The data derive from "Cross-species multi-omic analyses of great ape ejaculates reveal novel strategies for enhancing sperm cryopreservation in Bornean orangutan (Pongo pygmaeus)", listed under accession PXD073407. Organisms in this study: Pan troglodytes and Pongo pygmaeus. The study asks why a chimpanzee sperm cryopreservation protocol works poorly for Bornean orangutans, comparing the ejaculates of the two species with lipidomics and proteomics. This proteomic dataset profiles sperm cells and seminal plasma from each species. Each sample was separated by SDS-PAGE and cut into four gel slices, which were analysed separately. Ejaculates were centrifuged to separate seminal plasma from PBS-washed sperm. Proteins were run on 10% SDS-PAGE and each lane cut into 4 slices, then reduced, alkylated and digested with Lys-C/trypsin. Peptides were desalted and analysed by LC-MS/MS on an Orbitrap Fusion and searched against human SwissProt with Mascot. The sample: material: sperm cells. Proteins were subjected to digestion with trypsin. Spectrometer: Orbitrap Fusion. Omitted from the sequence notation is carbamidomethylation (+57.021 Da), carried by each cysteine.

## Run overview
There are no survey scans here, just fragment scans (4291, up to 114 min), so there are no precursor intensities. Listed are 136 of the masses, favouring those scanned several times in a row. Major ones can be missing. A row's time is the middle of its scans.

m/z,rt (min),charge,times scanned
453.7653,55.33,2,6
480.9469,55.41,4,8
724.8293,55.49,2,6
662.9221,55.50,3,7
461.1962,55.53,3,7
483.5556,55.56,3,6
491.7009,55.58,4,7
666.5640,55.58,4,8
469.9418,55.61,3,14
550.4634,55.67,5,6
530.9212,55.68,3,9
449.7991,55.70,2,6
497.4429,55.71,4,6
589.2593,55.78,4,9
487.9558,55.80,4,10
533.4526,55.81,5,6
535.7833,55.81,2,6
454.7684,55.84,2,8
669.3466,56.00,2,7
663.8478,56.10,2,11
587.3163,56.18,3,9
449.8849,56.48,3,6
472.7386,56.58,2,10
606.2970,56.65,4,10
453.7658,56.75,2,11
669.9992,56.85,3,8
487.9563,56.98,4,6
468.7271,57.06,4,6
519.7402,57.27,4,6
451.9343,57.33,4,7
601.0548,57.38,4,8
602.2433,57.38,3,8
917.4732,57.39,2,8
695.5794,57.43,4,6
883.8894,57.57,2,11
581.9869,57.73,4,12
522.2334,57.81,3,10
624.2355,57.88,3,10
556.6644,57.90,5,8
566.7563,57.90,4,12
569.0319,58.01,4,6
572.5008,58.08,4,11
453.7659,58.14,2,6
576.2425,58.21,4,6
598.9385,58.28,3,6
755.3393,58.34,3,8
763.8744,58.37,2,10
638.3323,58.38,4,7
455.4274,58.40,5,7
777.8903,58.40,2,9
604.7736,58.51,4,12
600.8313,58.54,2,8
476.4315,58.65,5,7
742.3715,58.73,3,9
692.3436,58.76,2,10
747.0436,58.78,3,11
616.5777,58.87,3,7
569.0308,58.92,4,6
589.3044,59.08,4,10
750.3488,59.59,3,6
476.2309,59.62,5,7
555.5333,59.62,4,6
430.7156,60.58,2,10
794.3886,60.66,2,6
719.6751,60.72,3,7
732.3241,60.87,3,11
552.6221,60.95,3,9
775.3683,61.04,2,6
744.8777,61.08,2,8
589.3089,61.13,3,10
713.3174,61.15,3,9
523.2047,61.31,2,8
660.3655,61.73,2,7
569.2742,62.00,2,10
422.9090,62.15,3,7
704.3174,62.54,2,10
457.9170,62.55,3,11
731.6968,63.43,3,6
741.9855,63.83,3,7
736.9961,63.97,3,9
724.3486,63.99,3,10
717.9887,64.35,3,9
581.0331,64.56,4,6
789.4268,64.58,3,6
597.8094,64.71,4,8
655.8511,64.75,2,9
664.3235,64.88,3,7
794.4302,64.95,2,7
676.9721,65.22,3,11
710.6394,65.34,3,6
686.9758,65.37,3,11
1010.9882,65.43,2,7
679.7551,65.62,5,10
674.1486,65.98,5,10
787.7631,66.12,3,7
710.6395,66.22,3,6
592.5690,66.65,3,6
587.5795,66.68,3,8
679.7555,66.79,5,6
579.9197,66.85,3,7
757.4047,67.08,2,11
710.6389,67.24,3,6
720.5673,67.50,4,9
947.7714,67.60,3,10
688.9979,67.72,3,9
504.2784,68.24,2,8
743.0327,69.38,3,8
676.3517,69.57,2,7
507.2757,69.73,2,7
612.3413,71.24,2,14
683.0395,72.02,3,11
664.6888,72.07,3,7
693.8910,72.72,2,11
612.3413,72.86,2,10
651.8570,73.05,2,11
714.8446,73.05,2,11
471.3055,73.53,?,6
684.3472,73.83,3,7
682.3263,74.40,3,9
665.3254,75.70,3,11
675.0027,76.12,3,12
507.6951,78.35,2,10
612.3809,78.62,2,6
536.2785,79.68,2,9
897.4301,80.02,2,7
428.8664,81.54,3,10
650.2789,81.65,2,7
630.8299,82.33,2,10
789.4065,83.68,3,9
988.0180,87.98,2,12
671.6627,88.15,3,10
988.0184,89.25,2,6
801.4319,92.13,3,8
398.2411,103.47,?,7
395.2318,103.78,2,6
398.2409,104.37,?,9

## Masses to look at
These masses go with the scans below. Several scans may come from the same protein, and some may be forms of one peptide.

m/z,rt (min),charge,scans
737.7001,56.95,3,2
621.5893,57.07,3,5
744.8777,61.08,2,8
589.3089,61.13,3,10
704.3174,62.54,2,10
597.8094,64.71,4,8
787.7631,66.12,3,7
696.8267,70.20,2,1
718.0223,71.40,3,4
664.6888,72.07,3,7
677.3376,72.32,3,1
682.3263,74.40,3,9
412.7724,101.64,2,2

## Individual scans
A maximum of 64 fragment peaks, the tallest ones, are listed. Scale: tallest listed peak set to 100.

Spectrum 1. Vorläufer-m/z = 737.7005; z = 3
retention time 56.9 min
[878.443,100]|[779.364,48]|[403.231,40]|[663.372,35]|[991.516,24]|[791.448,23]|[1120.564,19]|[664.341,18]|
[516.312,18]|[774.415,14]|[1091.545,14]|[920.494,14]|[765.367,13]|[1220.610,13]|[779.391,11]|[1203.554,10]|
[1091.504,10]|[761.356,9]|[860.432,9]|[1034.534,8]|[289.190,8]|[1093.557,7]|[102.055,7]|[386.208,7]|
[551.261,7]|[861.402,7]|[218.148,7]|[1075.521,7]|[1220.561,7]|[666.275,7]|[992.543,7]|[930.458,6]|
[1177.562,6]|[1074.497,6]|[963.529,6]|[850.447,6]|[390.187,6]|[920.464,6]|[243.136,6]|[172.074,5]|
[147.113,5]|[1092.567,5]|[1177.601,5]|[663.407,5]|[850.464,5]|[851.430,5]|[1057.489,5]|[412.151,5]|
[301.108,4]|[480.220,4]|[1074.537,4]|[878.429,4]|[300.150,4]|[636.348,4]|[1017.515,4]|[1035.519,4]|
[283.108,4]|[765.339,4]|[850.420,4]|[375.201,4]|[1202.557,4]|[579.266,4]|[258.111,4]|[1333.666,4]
Labelled peaks: 102.055 [immonium E]; 147.113 [y1]; 218.148 [y2]; 243.136 [int. LE]; 258.111 [int. EQ]; 289.190 [y3]; 300.150 [b3]; 375.201 [int. FIN]; 386.208 [y4-17]; 390.187 [b7^2+]; 403.231 [y4]; 480.220 [int. HNID]; 516.312 [y5]; 551.261 [b5]; 636.348 [a6]; 663.372 [y6]; 664.341 [b6]; 761.356 [b7-18]; 774.415 [y7-17]; 779.364 [b7]; 791.448 [y7]; 850.447 [a8]; 860.432 [b8-18]; 861.402 [b8-17]; 878.443 [b8]; 920.494 [y8]; 963.529 [a9]; 991.516 [b9]; 1017.515 [y9-17]; 1034.534 [y9]; 1074.537 [y10-17]; 1091.545 [y10]; 1092.567 [a10]; 1120.564 [b10]; 1177.601 [b11]; 1202.557 [y11-18]; 1203.554 [y11-17]; 1220.610 [y11]; 1333.666 [y12]
Best candidate: LGEHNIDVLEGNEQFINAAK (90%)
Source protein: Trypsin (P00761, Sus scrofa), a common contaminant

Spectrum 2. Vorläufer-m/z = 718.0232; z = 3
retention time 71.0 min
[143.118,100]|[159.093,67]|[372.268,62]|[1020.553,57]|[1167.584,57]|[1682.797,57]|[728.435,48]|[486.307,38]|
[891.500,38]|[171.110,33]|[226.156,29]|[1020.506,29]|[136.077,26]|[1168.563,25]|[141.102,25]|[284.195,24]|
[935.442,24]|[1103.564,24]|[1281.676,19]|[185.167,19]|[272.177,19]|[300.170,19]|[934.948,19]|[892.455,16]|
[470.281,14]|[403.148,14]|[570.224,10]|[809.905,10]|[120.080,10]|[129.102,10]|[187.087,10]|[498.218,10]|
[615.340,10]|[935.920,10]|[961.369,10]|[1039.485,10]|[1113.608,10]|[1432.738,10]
Labelled peaks: 129.102 [y1-18]; 136.077 [immonium Y]; 143.118 [a2]; 159.093 [immonium W]; 171.110 [b2]; 226.156 [int. PK]; 284.195 [b3]; 372.268 [y3]; 403.148 [int. GEDT]; 470.281 [b4]; 486.307 [y4]; 615.340 [y5]; 728.435 [y6]; 891.500 [y7]; 934.948 [y15^2+]; 935.442 [y15^2+ M+1]; 1020.553 [y8]; 1167.584 [y9]; 1432.738 [y12-64]; 1682.797 [y14]
Best candidate: GIIWGEDTLM[Oxidation]EYLENPKK (99%)
Source protein: Cytochrome c (CYCS, P99998)

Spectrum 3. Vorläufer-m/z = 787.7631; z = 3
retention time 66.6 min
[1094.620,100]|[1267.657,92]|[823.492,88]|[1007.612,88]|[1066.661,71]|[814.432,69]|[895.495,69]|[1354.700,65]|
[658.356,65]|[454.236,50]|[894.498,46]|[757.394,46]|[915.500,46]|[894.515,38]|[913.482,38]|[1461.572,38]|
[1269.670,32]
Labelled peaks: 658.356 [y6]; 814.432 [y8]; 823.492 [b9]; 894.515 [b10]; 895.495 [y9-18]; 1007.612 [b11]; 1094.620 [b12]; 1267.657 [y12]; 1354.700 [y13]
Best candidate: ASRPGGLLAAISPQEVGVLTGPDR (90%)
Source protein: Profilin (PFN3, A0A2I3RE90)

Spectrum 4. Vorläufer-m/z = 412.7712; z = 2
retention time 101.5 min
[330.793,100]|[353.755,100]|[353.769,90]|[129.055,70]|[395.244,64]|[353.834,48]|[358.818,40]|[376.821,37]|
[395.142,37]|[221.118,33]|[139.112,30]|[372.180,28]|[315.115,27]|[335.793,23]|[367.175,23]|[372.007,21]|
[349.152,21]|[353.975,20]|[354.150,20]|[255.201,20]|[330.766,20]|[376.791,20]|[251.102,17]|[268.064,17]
Labelled peaks: none
Best candidate: no confident match

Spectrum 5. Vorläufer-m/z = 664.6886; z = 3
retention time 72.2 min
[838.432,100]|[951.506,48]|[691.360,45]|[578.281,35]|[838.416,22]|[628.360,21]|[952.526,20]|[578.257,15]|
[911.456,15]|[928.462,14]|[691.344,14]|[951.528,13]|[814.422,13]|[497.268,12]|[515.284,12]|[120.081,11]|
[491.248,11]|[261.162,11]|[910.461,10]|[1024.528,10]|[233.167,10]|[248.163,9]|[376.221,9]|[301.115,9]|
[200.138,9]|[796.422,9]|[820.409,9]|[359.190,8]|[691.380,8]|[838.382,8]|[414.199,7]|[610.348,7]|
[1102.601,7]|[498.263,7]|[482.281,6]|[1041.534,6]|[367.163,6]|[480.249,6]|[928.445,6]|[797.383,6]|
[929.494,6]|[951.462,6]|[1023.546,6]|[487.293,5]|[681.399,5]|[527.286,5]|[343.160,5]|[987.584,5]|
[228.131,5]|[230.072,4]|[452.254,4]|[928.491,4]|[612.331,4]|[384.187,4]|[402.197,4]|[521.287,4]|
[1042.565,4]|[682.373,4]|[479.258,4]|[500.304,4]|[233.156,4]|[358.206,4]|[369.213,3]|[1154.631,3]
Labelled peaks: 120.081 [immonium F]; 248.163 [y2]; 301.115 [int. ADN]; 343.160 [int. DNI]; 358.206 [y3-18]; 359.190 [y3-17]; 376.221 [y3]; 384.187 [b4-18]; 402.197 [b4]; 414.199 [int. IADN]; 491.248 [y4]; 497.268 [b5-18]; 498.263 [b5-17]; 515.284 [b5]; 578.281 [y5]; 610.348 [b6-18]; 628.360 [b6]; 681.399 [b7-18]; 682.373 [b7-17]; 691.360 [y6]; 796.422 [b8-18]; 814.422 [b8]; 820.409 [y7-18]; 838.432 [y7]; 910.461 [b9-18]; 911.456 [b9-17]; 928.462 [b9]; 951.506 [y8]; 1023.546 [b10-18]; 1024.528 [b10-17]; 1154.631 [b11]
Best candidate: QATTIIADNIIFLSDQTK (99%)
Source protein: Single-stranded DNA-binding protein (CK820_G0013999, A0A2J8QU37)

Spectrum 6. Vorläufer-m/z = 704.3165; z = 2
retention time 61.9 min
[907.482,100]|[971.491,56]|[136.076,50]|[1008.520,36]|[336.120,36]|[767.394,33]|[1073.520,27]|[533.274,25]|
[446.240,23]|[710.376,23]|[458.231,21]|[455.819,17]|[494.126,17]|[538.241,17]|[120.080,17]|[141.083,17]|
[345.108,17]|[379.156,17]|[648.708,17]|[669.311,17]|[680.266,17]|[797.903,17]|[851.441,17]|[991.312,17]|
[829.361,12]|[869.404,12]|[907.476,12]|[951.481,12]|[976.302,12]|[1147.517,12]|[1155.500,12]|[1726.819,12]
Labelled peaks: 120.080 [immonium F]; 136.076 [immonium Y]; 336.120 [b3]; 446.240 [int. GLFQ]; 680.266 [b7-18]; 710.376 [y5]; 767.394 [y6]; 907.476 [y8-64]; 971.491 [y8]; 1008.520 [y9-64]
Best candidate: DGYTGFGLFQM[Oxidation]R (70%)
Source protein: LYZL4 isoform 1 (LYZL4, A0A663DGK7), if the peptide is right

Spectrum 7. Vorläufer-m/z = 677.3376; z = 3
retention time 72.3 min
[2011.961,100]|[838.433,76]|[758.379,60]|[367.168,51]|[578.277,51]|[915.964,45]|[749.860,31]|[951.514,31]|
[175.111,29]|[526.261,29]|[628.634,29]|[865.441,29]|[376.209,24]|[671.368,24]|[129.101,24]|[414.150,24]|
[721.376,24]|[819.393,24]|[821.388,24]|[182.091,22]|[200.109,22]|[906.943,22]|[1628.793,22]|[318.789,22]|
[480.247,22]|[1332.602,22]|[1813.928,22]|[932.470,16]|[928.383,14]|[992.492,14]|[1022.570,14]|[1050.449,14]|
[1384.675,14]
Labelled peaks: 129.101 [y1-18]; 182.091 [b2-18]; 578.277 [y5]; 749.860 [y13-17^2+]; 758.379 [y13^2+]; 838.433 [y7]; 865.441 [y15^2+]; 915.964 [y16^2+]; 951.514 [y8]
Best candidate: QATTIIADNIIFLSDQTK with a calcium ion in place of two protons (+37.947 Da); the site is not settled (40%)
Source protein: Single-stranded DNA-binding protein (CK820_G0013999, A0A2J8QU37), if the peptide is right

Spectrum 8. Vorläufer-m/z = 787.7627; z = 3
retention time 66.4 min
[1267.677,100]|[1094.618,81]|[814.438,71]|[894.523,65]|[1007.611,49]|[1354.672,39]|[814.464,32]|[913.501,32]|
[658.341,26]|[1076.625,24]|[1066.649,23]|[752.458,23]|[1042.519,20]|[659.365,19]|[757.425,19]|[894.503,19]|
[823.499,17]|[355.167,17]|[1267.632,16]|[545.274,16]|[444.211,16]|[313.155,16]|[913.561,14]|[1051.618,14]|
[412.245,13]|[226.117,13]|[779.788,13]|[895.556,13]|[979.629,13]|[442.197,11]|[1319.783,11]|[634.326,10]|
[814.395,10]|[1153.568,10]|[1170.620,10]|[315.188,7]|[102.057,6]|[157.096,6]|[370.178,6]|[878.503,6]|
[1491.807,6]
The same precursor as scan 3 and at about the same time. Recurring here: that scan's b9, b10, b11, b12, y6, y8, y12 and y13.
Labelled peaks: 102.057 [immonium E]; 157.096 [int. VG]; 313.155 [int. SPQ]; 370.178 [y3-17]; 412.245 [b9^2+]; 442.197 [int. SPQE]; 545.274 [y5]; 634.326 [y12^2+]; 658.341 [y6]; 752.458 [b8]; 757.425 [y7]; 814.438 [y8]; 823.499 [b9]; 894.523 [b10]; 913.501 [y9]; 1007.611 [b11]; 1066.649 [a12]; 1076.625 [b12-18]; 1094.618 [b12]; 1153.568 [y11-17]; 1170.620 [y11]; 1267.677 [y12]; 1354.672 [y13]
Best candidate: ASRPGGLLAAISPQEVGVLTGPDR (90%)
Source protein: Profilin (PFN3, A0A2I3RE90)

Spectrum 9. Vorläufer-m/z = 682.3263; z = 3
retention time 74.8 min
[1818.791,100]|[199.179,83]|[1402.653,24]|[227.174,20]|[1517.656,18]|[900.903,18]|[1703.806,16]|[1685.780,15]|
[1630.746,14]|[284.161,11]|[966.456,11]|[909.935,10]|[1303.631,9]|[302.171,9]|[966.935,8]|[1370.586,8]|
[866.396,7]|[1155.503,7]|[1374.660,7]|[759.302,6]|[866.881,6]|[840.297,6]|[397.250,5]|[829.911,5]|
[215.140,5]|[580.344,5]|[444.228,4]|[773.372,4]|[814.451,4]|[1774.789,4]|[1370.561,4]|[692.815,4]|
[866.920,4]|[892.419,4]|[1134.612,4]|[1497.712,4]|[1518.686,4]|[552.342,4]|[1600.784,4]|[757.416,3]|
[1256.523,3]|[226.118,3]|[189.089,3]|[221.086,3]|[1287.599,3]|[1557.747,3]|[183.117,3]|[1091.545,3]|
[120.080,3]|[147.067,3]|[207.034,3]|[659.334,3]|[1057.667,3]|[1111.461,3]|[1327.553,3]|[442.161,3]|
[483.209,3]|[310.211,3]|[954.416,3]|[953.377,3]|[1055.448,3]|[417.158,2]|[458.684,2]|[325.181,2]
Labelled peaks: none
Best candidate: no peptide assigned

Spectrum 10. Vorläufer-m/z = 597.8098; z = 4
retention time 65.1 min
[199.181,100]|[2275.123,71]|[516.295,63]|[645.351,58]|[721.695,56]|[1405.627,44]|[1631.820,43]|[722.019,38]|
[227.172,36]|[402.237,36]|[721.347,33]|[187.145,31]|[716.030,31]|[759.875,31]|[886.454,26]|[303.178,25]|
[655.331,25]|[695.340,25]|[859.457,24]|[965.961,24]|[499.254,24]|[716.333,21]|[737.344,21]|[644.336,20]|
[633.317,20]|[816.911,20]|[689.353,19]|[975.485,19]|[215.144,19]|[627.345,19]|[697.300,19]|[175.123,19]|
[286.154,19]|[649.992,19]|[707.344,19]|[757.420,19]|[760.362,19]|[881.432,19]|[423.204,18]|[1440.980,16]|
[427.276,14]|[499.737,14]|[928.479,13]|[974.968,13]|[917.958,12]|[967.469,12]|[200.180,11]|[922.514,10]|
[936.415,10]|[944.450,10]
Labelled peaks: 199.181 [a2]; 227.172 [b2]; 286.154 [y2-17]; 303.178 [y2]; 402.237 [y3]; 499.254 [y4-17]; 516.295 [y4]; 644.336 [y5]; 649.992 [y15^3+]; 721.347 [y17^3+]; 757.420 [y6]; 886.454 [y7]; 928.479 [b15-17^2+]; 965.961 [y15-17^2+]; 1631.820 [b13]; 2275.123 [y18]
Best candidate: LITINQQWKPIEELQNVQR + a calcium ion in place of two protons (+37.947 Da) (site open) (40%)
Source protein: C15orf48 isoform 2 (C15H15orf48, A0A6D2XPW7), if the peptide is right

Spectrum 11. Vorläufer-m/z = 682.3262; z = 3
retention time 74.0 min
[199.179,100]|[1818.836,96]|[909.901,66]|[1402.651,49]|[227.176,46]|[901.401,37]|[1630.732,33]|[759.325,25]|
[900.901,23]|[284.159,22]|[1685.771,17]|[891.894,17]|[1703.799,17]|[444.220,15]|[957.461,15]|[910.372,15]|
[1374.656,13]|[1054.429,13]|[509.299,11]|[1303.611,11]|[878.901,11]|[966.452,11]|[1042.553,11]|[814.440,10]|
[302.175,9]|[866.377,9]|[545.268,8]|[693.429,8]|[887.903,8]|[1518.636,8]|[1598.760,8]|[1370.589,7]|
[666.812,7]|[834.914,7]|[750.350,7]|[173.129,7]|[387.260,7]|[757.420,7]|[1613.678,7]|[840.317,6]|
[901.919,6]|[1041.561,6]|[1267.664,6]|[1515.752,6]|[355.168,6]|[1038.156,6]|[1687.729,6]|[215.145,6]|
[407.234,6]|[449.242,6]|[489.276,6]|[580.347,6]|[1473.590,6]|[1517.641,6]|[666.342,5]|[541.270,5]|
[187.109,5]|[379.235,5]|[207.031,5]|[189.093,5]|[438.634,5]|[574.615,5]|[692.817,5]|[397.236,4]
Labelled peaks: none
Best candidate: no reliable match

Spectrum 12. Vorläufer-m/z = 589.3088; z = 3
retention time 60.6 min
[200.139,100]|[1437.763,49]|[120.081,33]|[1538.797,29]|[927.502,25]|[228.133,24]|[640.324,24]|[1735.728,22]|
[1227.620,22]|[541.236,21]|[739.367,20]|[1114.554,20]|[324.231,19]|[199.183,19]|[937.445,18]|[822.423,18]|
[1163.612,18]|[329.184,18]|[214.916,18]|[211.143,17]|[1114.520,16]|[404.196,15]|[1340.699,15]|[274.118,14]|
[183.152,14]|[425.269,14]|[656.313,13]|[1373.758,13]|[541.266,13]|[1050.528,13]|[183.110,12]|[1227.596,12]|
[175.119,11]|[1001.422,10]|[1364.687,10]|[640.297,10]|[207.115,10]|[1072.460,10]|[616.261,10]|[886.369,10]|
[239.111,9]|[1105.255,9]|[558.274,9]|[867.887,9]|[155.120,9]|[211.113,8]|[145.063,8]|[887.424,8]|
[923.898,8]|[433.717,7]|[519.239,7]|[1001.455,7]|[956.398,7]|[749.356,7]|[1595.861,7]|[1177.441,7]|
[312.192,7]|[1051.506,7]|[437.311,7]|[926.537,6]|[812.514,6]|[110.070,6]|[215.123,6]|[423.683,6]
Labelled peaks: 110.070 [immonium H]; 175.119 [y1]; 200.139 [a2]; 228.133 [b2]; 312.192 [int. ITP]; 324.231 [int. PLL]; 329.184 [b3]; 404.196 [y3]; 437.311 [int. PLLL]; 640.324 [y5]; 822.423 [y7-64]; 1001.455 [y8]; 1114.520 [y9]; 1227.620 [y10]; 1340.699 [y11]; 1373.758 [y12-64]; 1437.763 [y12]; 1538.797 [y13]
Best candidate: NITPLLLDM[Oxidation]VVHNDR (98%)
Source protein: Histone H2A (H2AB3, H2RHT0)

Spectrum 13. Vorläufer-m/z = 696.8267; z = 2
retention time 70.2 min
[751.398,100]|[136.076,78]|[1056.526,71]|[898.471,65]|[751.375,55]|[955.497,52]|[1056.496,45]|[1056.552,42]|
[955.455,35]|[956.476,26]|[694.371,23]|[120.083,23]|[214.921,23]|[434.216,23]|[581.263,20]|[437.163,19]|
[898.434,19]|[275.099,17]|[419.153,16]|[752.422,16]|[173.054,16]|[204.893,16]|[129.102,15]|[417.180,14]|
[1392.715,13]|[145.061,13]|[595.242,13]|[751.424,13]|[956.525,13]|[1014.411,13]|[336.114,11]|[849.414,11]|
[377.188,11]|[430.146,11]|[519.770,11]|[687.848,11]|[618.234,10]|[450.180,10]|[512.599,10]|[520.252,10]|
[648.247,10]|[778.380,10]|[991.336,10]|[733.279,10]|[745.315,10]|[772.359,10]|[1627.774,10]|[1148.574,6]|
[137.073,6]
Labelled peaks: 120.083 [immonium F]; 136.076 [immonium Y]; 145.061 [a2]; 173.054 [b2]; 336.114 [b3]; 419.153 [b4-18]; 434.216 [y3]; 437.163 [b4]; 519.770 [y9-18^2+]; 520.252 [y9-17^2+]; 694.371 [y5]; 751.398 [y6]; 898.471 [y7]; 955.497 [y8]; 1056.526 [y9]
Best candidate: DGYTGFGLFQMR via the M+1 peak (90%)
Source protein: LYZL4 isoform 1 (LYZL4, A0A663DGK7)

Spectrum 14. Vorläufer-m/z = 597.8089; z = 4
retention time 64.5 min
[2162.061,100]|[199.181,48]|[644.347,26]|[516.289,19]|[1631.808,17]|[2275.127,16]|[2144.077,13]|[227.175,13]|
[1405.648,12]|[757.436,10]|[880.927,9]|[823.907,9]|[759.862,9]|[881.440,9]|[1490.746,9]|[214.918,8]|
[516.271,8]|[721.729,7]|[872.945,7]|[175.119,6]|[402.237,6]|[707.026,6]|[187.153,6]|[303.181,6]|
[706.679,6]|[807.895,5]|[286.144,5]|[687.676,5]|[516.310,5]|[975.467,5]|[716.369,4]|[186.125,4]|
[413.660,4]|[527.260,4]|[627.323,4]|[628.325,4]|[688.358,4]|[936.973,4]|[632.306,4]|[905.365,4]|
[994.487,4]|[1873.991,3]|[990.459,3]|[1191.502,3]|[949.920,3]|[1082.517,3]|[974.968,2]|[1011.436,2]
Labelled peaks: 175.119 [y1]; 199.181 [a2]; 227.175 [b2]; 303.181 [y2]; 516.289 [y4]; 627.323 [y5-17]; 632.306 [y10^2+]; 644.347 [y5]; 687.676 [y16^3+]; 757.436 [y6]; 807.895 [b13-17^2+]; 872.945 [b14^2+]; 936.973 [b15^2+]; 1631.808 [b13]; 2144.077 [y17-18]; 2162.061 [y17]; 2275.127 [y18]
Best candidate: LITINQQWKPIEELQNVQR, carrying a calcium ion in place of two protons (+37.947 Da) at an undetermined site (90%)
Source protein: C15orf48 isoform 2 (C15H15orf48, A0A6D2XPW7)

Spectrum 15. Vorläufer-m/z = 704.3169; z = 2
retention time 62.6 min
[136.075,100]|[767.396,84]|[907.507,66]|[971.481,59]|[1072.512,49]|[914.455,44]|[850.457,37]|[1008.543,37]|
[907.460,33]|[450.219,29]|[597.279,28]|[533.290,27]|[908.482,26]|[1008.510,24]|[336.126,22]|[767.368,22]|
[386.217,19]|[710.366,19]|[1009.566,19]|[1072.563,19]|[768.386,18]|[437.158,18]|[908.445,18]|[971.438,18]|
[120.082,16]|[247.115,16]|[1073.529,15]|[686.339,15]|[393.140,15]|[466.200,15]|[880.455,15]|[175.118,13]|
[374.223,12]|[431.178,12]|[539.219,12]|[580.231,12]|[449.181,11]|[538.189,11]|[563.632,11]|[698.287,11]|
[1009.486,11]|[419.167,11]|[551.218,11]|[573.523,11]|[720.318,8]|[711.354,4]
Labelled peaks: 120.082 [immonium F]; 136.075 [immonium Y]; 175.118 [y1]; 386.217 [y3-64]; 450.219 [y3]; 597.279 [y4]; 698.287 [b7]; 710.366 [y5]; 767.396 [y6]; 850.457 [y7-64]; 914.455 [y7]; 971.481 [y8]; 1072.512 [y9]
Best candidate: DGYTGFGLFQM[Oxidation]R (99%)
Source protein: LYZL4 isoform 1 (LYZL4, A0A663DGK7)

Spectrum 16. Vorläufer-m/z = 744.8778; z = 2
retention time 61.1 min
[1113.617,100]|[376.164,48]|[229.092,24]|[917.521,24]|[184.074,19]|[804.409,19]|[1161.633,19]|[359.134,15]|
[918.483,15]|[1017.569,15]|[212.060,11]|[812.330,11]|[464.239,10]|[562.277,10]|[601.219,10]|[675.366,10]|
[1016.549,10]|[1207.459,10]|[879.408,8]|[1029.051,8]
Labelled peaks: 229.092 [b2]; 359.134 [b3-17]; 376.164 [b3]; 562.277 [y4]; 675.366 [y5]; 804.409 [y6]; 1113.617 [y9]
Best candidate: NNFPVIEIVQCR (99%)
Source protein: PATE1 isoform 1 (PATE1, A0A6D2WAS5)

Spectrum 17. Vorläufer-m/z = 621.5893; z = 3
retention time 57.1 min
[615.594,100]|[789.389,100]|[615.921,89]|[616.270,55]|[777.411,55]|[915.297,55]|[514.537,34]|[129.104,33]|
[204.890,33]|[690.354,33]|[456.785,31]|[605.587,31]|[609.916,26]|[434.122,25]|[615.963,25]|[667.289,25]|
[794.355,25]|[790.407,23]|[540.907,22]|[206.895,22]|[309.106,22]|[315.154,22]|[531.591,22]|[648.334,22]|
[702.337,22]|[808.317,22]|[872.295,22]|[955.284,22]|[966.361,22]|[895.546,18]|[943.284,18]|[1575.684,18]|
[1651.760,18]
Labelled peaks: none
Best candidate: unidentified

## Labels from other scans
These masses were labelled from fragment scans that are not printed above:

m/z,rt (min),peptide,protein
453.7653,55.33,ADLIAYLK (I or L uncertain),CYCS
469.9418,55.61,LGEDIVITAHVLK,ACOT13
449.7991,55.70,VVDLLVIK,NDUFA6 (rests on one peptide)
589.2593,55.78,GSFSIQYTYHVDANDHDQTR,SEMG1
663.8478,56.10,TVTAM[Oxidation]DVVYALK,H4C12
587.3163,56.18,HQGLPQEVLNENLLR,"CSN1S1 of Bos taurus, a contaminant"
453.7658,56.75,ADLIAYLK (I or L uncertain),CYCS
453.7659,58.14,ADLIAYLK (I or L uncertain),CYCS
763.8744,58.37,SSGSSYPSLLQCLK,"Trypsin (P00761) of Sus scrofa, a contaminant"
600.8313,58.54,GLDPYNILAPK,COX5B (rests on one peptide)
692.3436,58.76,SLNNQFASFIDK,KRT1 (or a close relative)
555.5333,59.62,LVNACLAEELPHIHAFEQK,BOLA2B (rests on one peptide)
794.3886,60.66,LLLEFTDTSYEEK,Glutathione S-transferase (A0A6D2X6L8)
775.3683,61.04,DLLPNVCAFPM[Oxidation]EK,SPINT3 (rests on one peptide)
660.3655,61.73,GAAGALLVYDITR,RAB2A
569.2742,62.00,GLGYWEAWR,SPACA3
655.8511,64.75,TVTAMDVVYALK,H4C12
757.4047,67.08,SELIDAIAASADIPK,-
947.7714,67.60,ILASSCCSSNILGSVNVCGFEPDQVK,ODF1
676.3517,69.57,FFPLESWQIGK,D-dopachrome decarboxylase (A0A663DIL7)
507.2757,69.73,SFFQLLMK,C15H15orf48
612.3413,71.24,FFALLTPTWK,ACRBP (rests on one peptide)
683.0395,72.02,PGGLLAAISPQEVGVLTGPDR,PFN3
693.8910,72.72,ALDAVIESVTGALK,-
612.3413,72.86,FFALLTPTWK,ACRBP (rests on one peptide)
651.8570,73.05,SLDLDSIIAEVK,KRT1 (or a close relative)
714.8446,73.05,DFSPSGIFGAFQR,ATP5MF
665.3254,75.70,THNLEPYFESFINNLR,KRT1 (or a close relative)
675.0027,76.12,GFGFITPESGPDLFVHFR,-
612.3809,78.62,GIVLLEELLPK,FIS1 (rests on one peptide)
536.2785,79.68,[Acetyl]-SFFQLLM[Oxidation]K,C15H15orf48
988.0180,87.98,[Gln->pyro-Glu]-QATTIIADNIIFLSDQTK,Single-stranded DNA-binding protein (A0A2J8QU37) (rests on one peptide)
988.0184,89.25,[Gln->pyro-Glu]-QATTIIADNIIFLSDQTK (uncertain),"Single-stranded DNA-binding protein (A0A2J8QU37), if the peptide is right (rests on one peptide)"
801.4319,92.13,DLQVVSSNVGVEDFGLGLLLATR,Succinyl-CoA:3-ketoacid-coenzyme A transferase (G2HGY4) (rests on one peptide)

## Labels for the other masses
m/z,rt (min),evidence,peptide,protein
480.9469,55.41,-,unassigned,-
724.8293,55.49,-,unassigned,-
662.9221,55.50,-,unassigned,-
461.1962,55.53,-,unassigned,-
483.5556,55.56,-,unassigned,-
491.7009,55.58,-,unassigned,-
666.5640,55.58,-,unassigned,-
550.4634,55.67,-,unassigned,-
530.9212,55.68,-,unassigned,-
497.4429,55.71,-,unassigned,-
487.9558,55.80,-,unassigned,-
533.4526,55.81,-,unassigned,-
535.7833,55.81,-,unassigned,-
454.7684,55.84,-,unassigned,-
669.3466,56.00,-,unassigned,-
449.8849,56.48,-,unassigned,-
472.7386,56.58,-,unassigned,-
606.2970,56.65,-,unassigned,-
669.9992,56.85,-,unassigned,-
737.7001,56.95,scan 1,LGEHNIDVLEGNEQFINAAK,"Trypsin (P00761) of Sus scrofa, a contaminant"
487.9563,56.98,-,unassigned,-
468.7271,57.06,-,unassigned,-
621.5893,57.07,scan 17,unassigned,-
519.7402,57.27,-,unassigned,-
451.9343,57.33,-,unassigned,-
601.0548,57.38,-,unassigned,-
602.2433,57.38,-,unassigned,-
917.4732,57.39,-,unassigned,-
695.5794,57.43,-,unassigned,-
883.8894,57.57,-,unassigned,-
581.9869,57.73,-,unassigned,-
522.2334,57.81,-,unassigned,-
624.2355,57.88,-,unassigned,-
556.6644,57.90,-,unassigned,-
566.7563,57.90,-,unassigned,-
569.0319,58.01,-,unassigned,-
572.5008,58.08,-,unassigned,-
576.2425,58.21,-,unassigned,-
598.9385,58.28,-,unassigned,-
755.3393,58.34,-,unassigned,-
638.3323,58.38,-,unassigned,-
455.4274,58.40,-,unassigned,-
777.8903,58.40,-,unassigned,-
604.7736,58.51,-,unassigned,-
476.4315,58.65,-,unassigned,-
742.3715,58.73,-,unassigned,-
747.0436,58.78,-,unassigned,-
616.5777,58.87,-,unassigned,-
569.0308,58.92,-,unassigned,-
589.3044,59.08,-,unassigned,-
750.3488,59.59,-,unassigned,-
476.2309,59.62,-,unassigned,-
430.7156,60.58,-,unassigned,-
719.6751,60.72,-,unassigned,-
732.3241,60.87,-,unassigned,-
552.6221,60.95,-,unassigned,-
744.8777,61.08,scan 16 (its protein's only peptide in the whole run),NNFPVIEIVQCR,PATE1 (rests on one peptide)
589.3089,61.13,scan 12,NITPLLLDM[Oxidation]VVHNDR,H2AB3
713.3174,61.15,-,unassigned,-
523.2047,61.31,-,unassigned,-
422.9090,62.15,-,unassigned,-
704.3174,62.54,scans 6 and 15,DGYTGFGLFQM[Oxidation]R,LYZL4
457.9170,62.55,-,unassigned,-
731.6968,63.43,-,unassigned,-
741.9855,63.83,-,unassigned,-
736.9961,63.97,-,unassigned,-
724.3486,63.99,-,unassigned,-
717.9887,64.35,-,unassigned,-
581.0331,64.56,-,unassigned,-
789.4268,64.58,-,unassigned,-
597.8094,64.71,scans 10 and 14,"LITINQQWKPIEELQNVQR, carrying a calcium ion in place of two protons (+37.947 Da) at an undetermined site",C15H15orf48
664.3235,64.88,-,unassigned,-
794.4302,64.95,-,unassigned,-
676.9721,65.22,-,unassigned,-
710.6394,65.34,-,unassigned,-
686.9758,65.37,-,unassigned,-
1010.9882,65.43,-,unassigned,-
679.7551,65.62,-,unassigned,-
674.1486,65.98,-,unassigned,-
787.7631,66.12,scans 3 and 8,ASRPGGLLAAISPQEVGVLTGPDR,PFN3
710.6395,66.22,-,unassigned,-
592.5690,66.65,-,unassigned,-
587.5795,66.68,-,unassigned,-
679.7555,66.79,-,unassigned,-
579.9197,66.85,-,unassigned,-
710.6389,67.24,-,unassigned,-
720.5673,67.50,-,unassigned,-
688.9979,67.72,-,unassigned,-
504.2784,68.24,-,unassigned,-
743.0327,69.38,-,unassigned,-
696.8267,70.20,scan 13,DGYTGFGLFQMR via the M+1 peak,LYZL4
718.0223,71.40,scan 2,GIIWGEDTLM[Oxidation]EYLENPKK,CYCS
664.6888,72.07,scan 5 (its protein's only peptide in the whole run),QATTIIADNIIFLSDQTK,Single-stranded DNA-binding protein (A0A2J8QU37) (rests on one peptide)
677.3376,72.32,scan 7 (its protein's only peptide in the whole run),QATTIIADNIIFLSDQTK with a calcium ion in place of two protons (+37.947 Da); the site is not settled (only a guess),"Single-stranded DNA-binding protein (A0A2J8QU37), if the peptide is right (rests on one peptide)"
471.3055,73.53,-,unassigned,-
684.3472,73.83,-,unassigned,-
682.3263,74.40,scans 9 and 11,unassigned,-
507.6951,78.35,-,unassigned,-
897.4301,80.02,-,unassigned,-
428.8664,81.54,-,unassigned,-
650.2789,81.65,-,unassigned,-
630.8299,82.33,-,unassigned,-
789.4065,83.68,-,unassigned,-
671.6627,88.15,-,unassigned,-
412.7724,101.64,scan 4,unassigned,-
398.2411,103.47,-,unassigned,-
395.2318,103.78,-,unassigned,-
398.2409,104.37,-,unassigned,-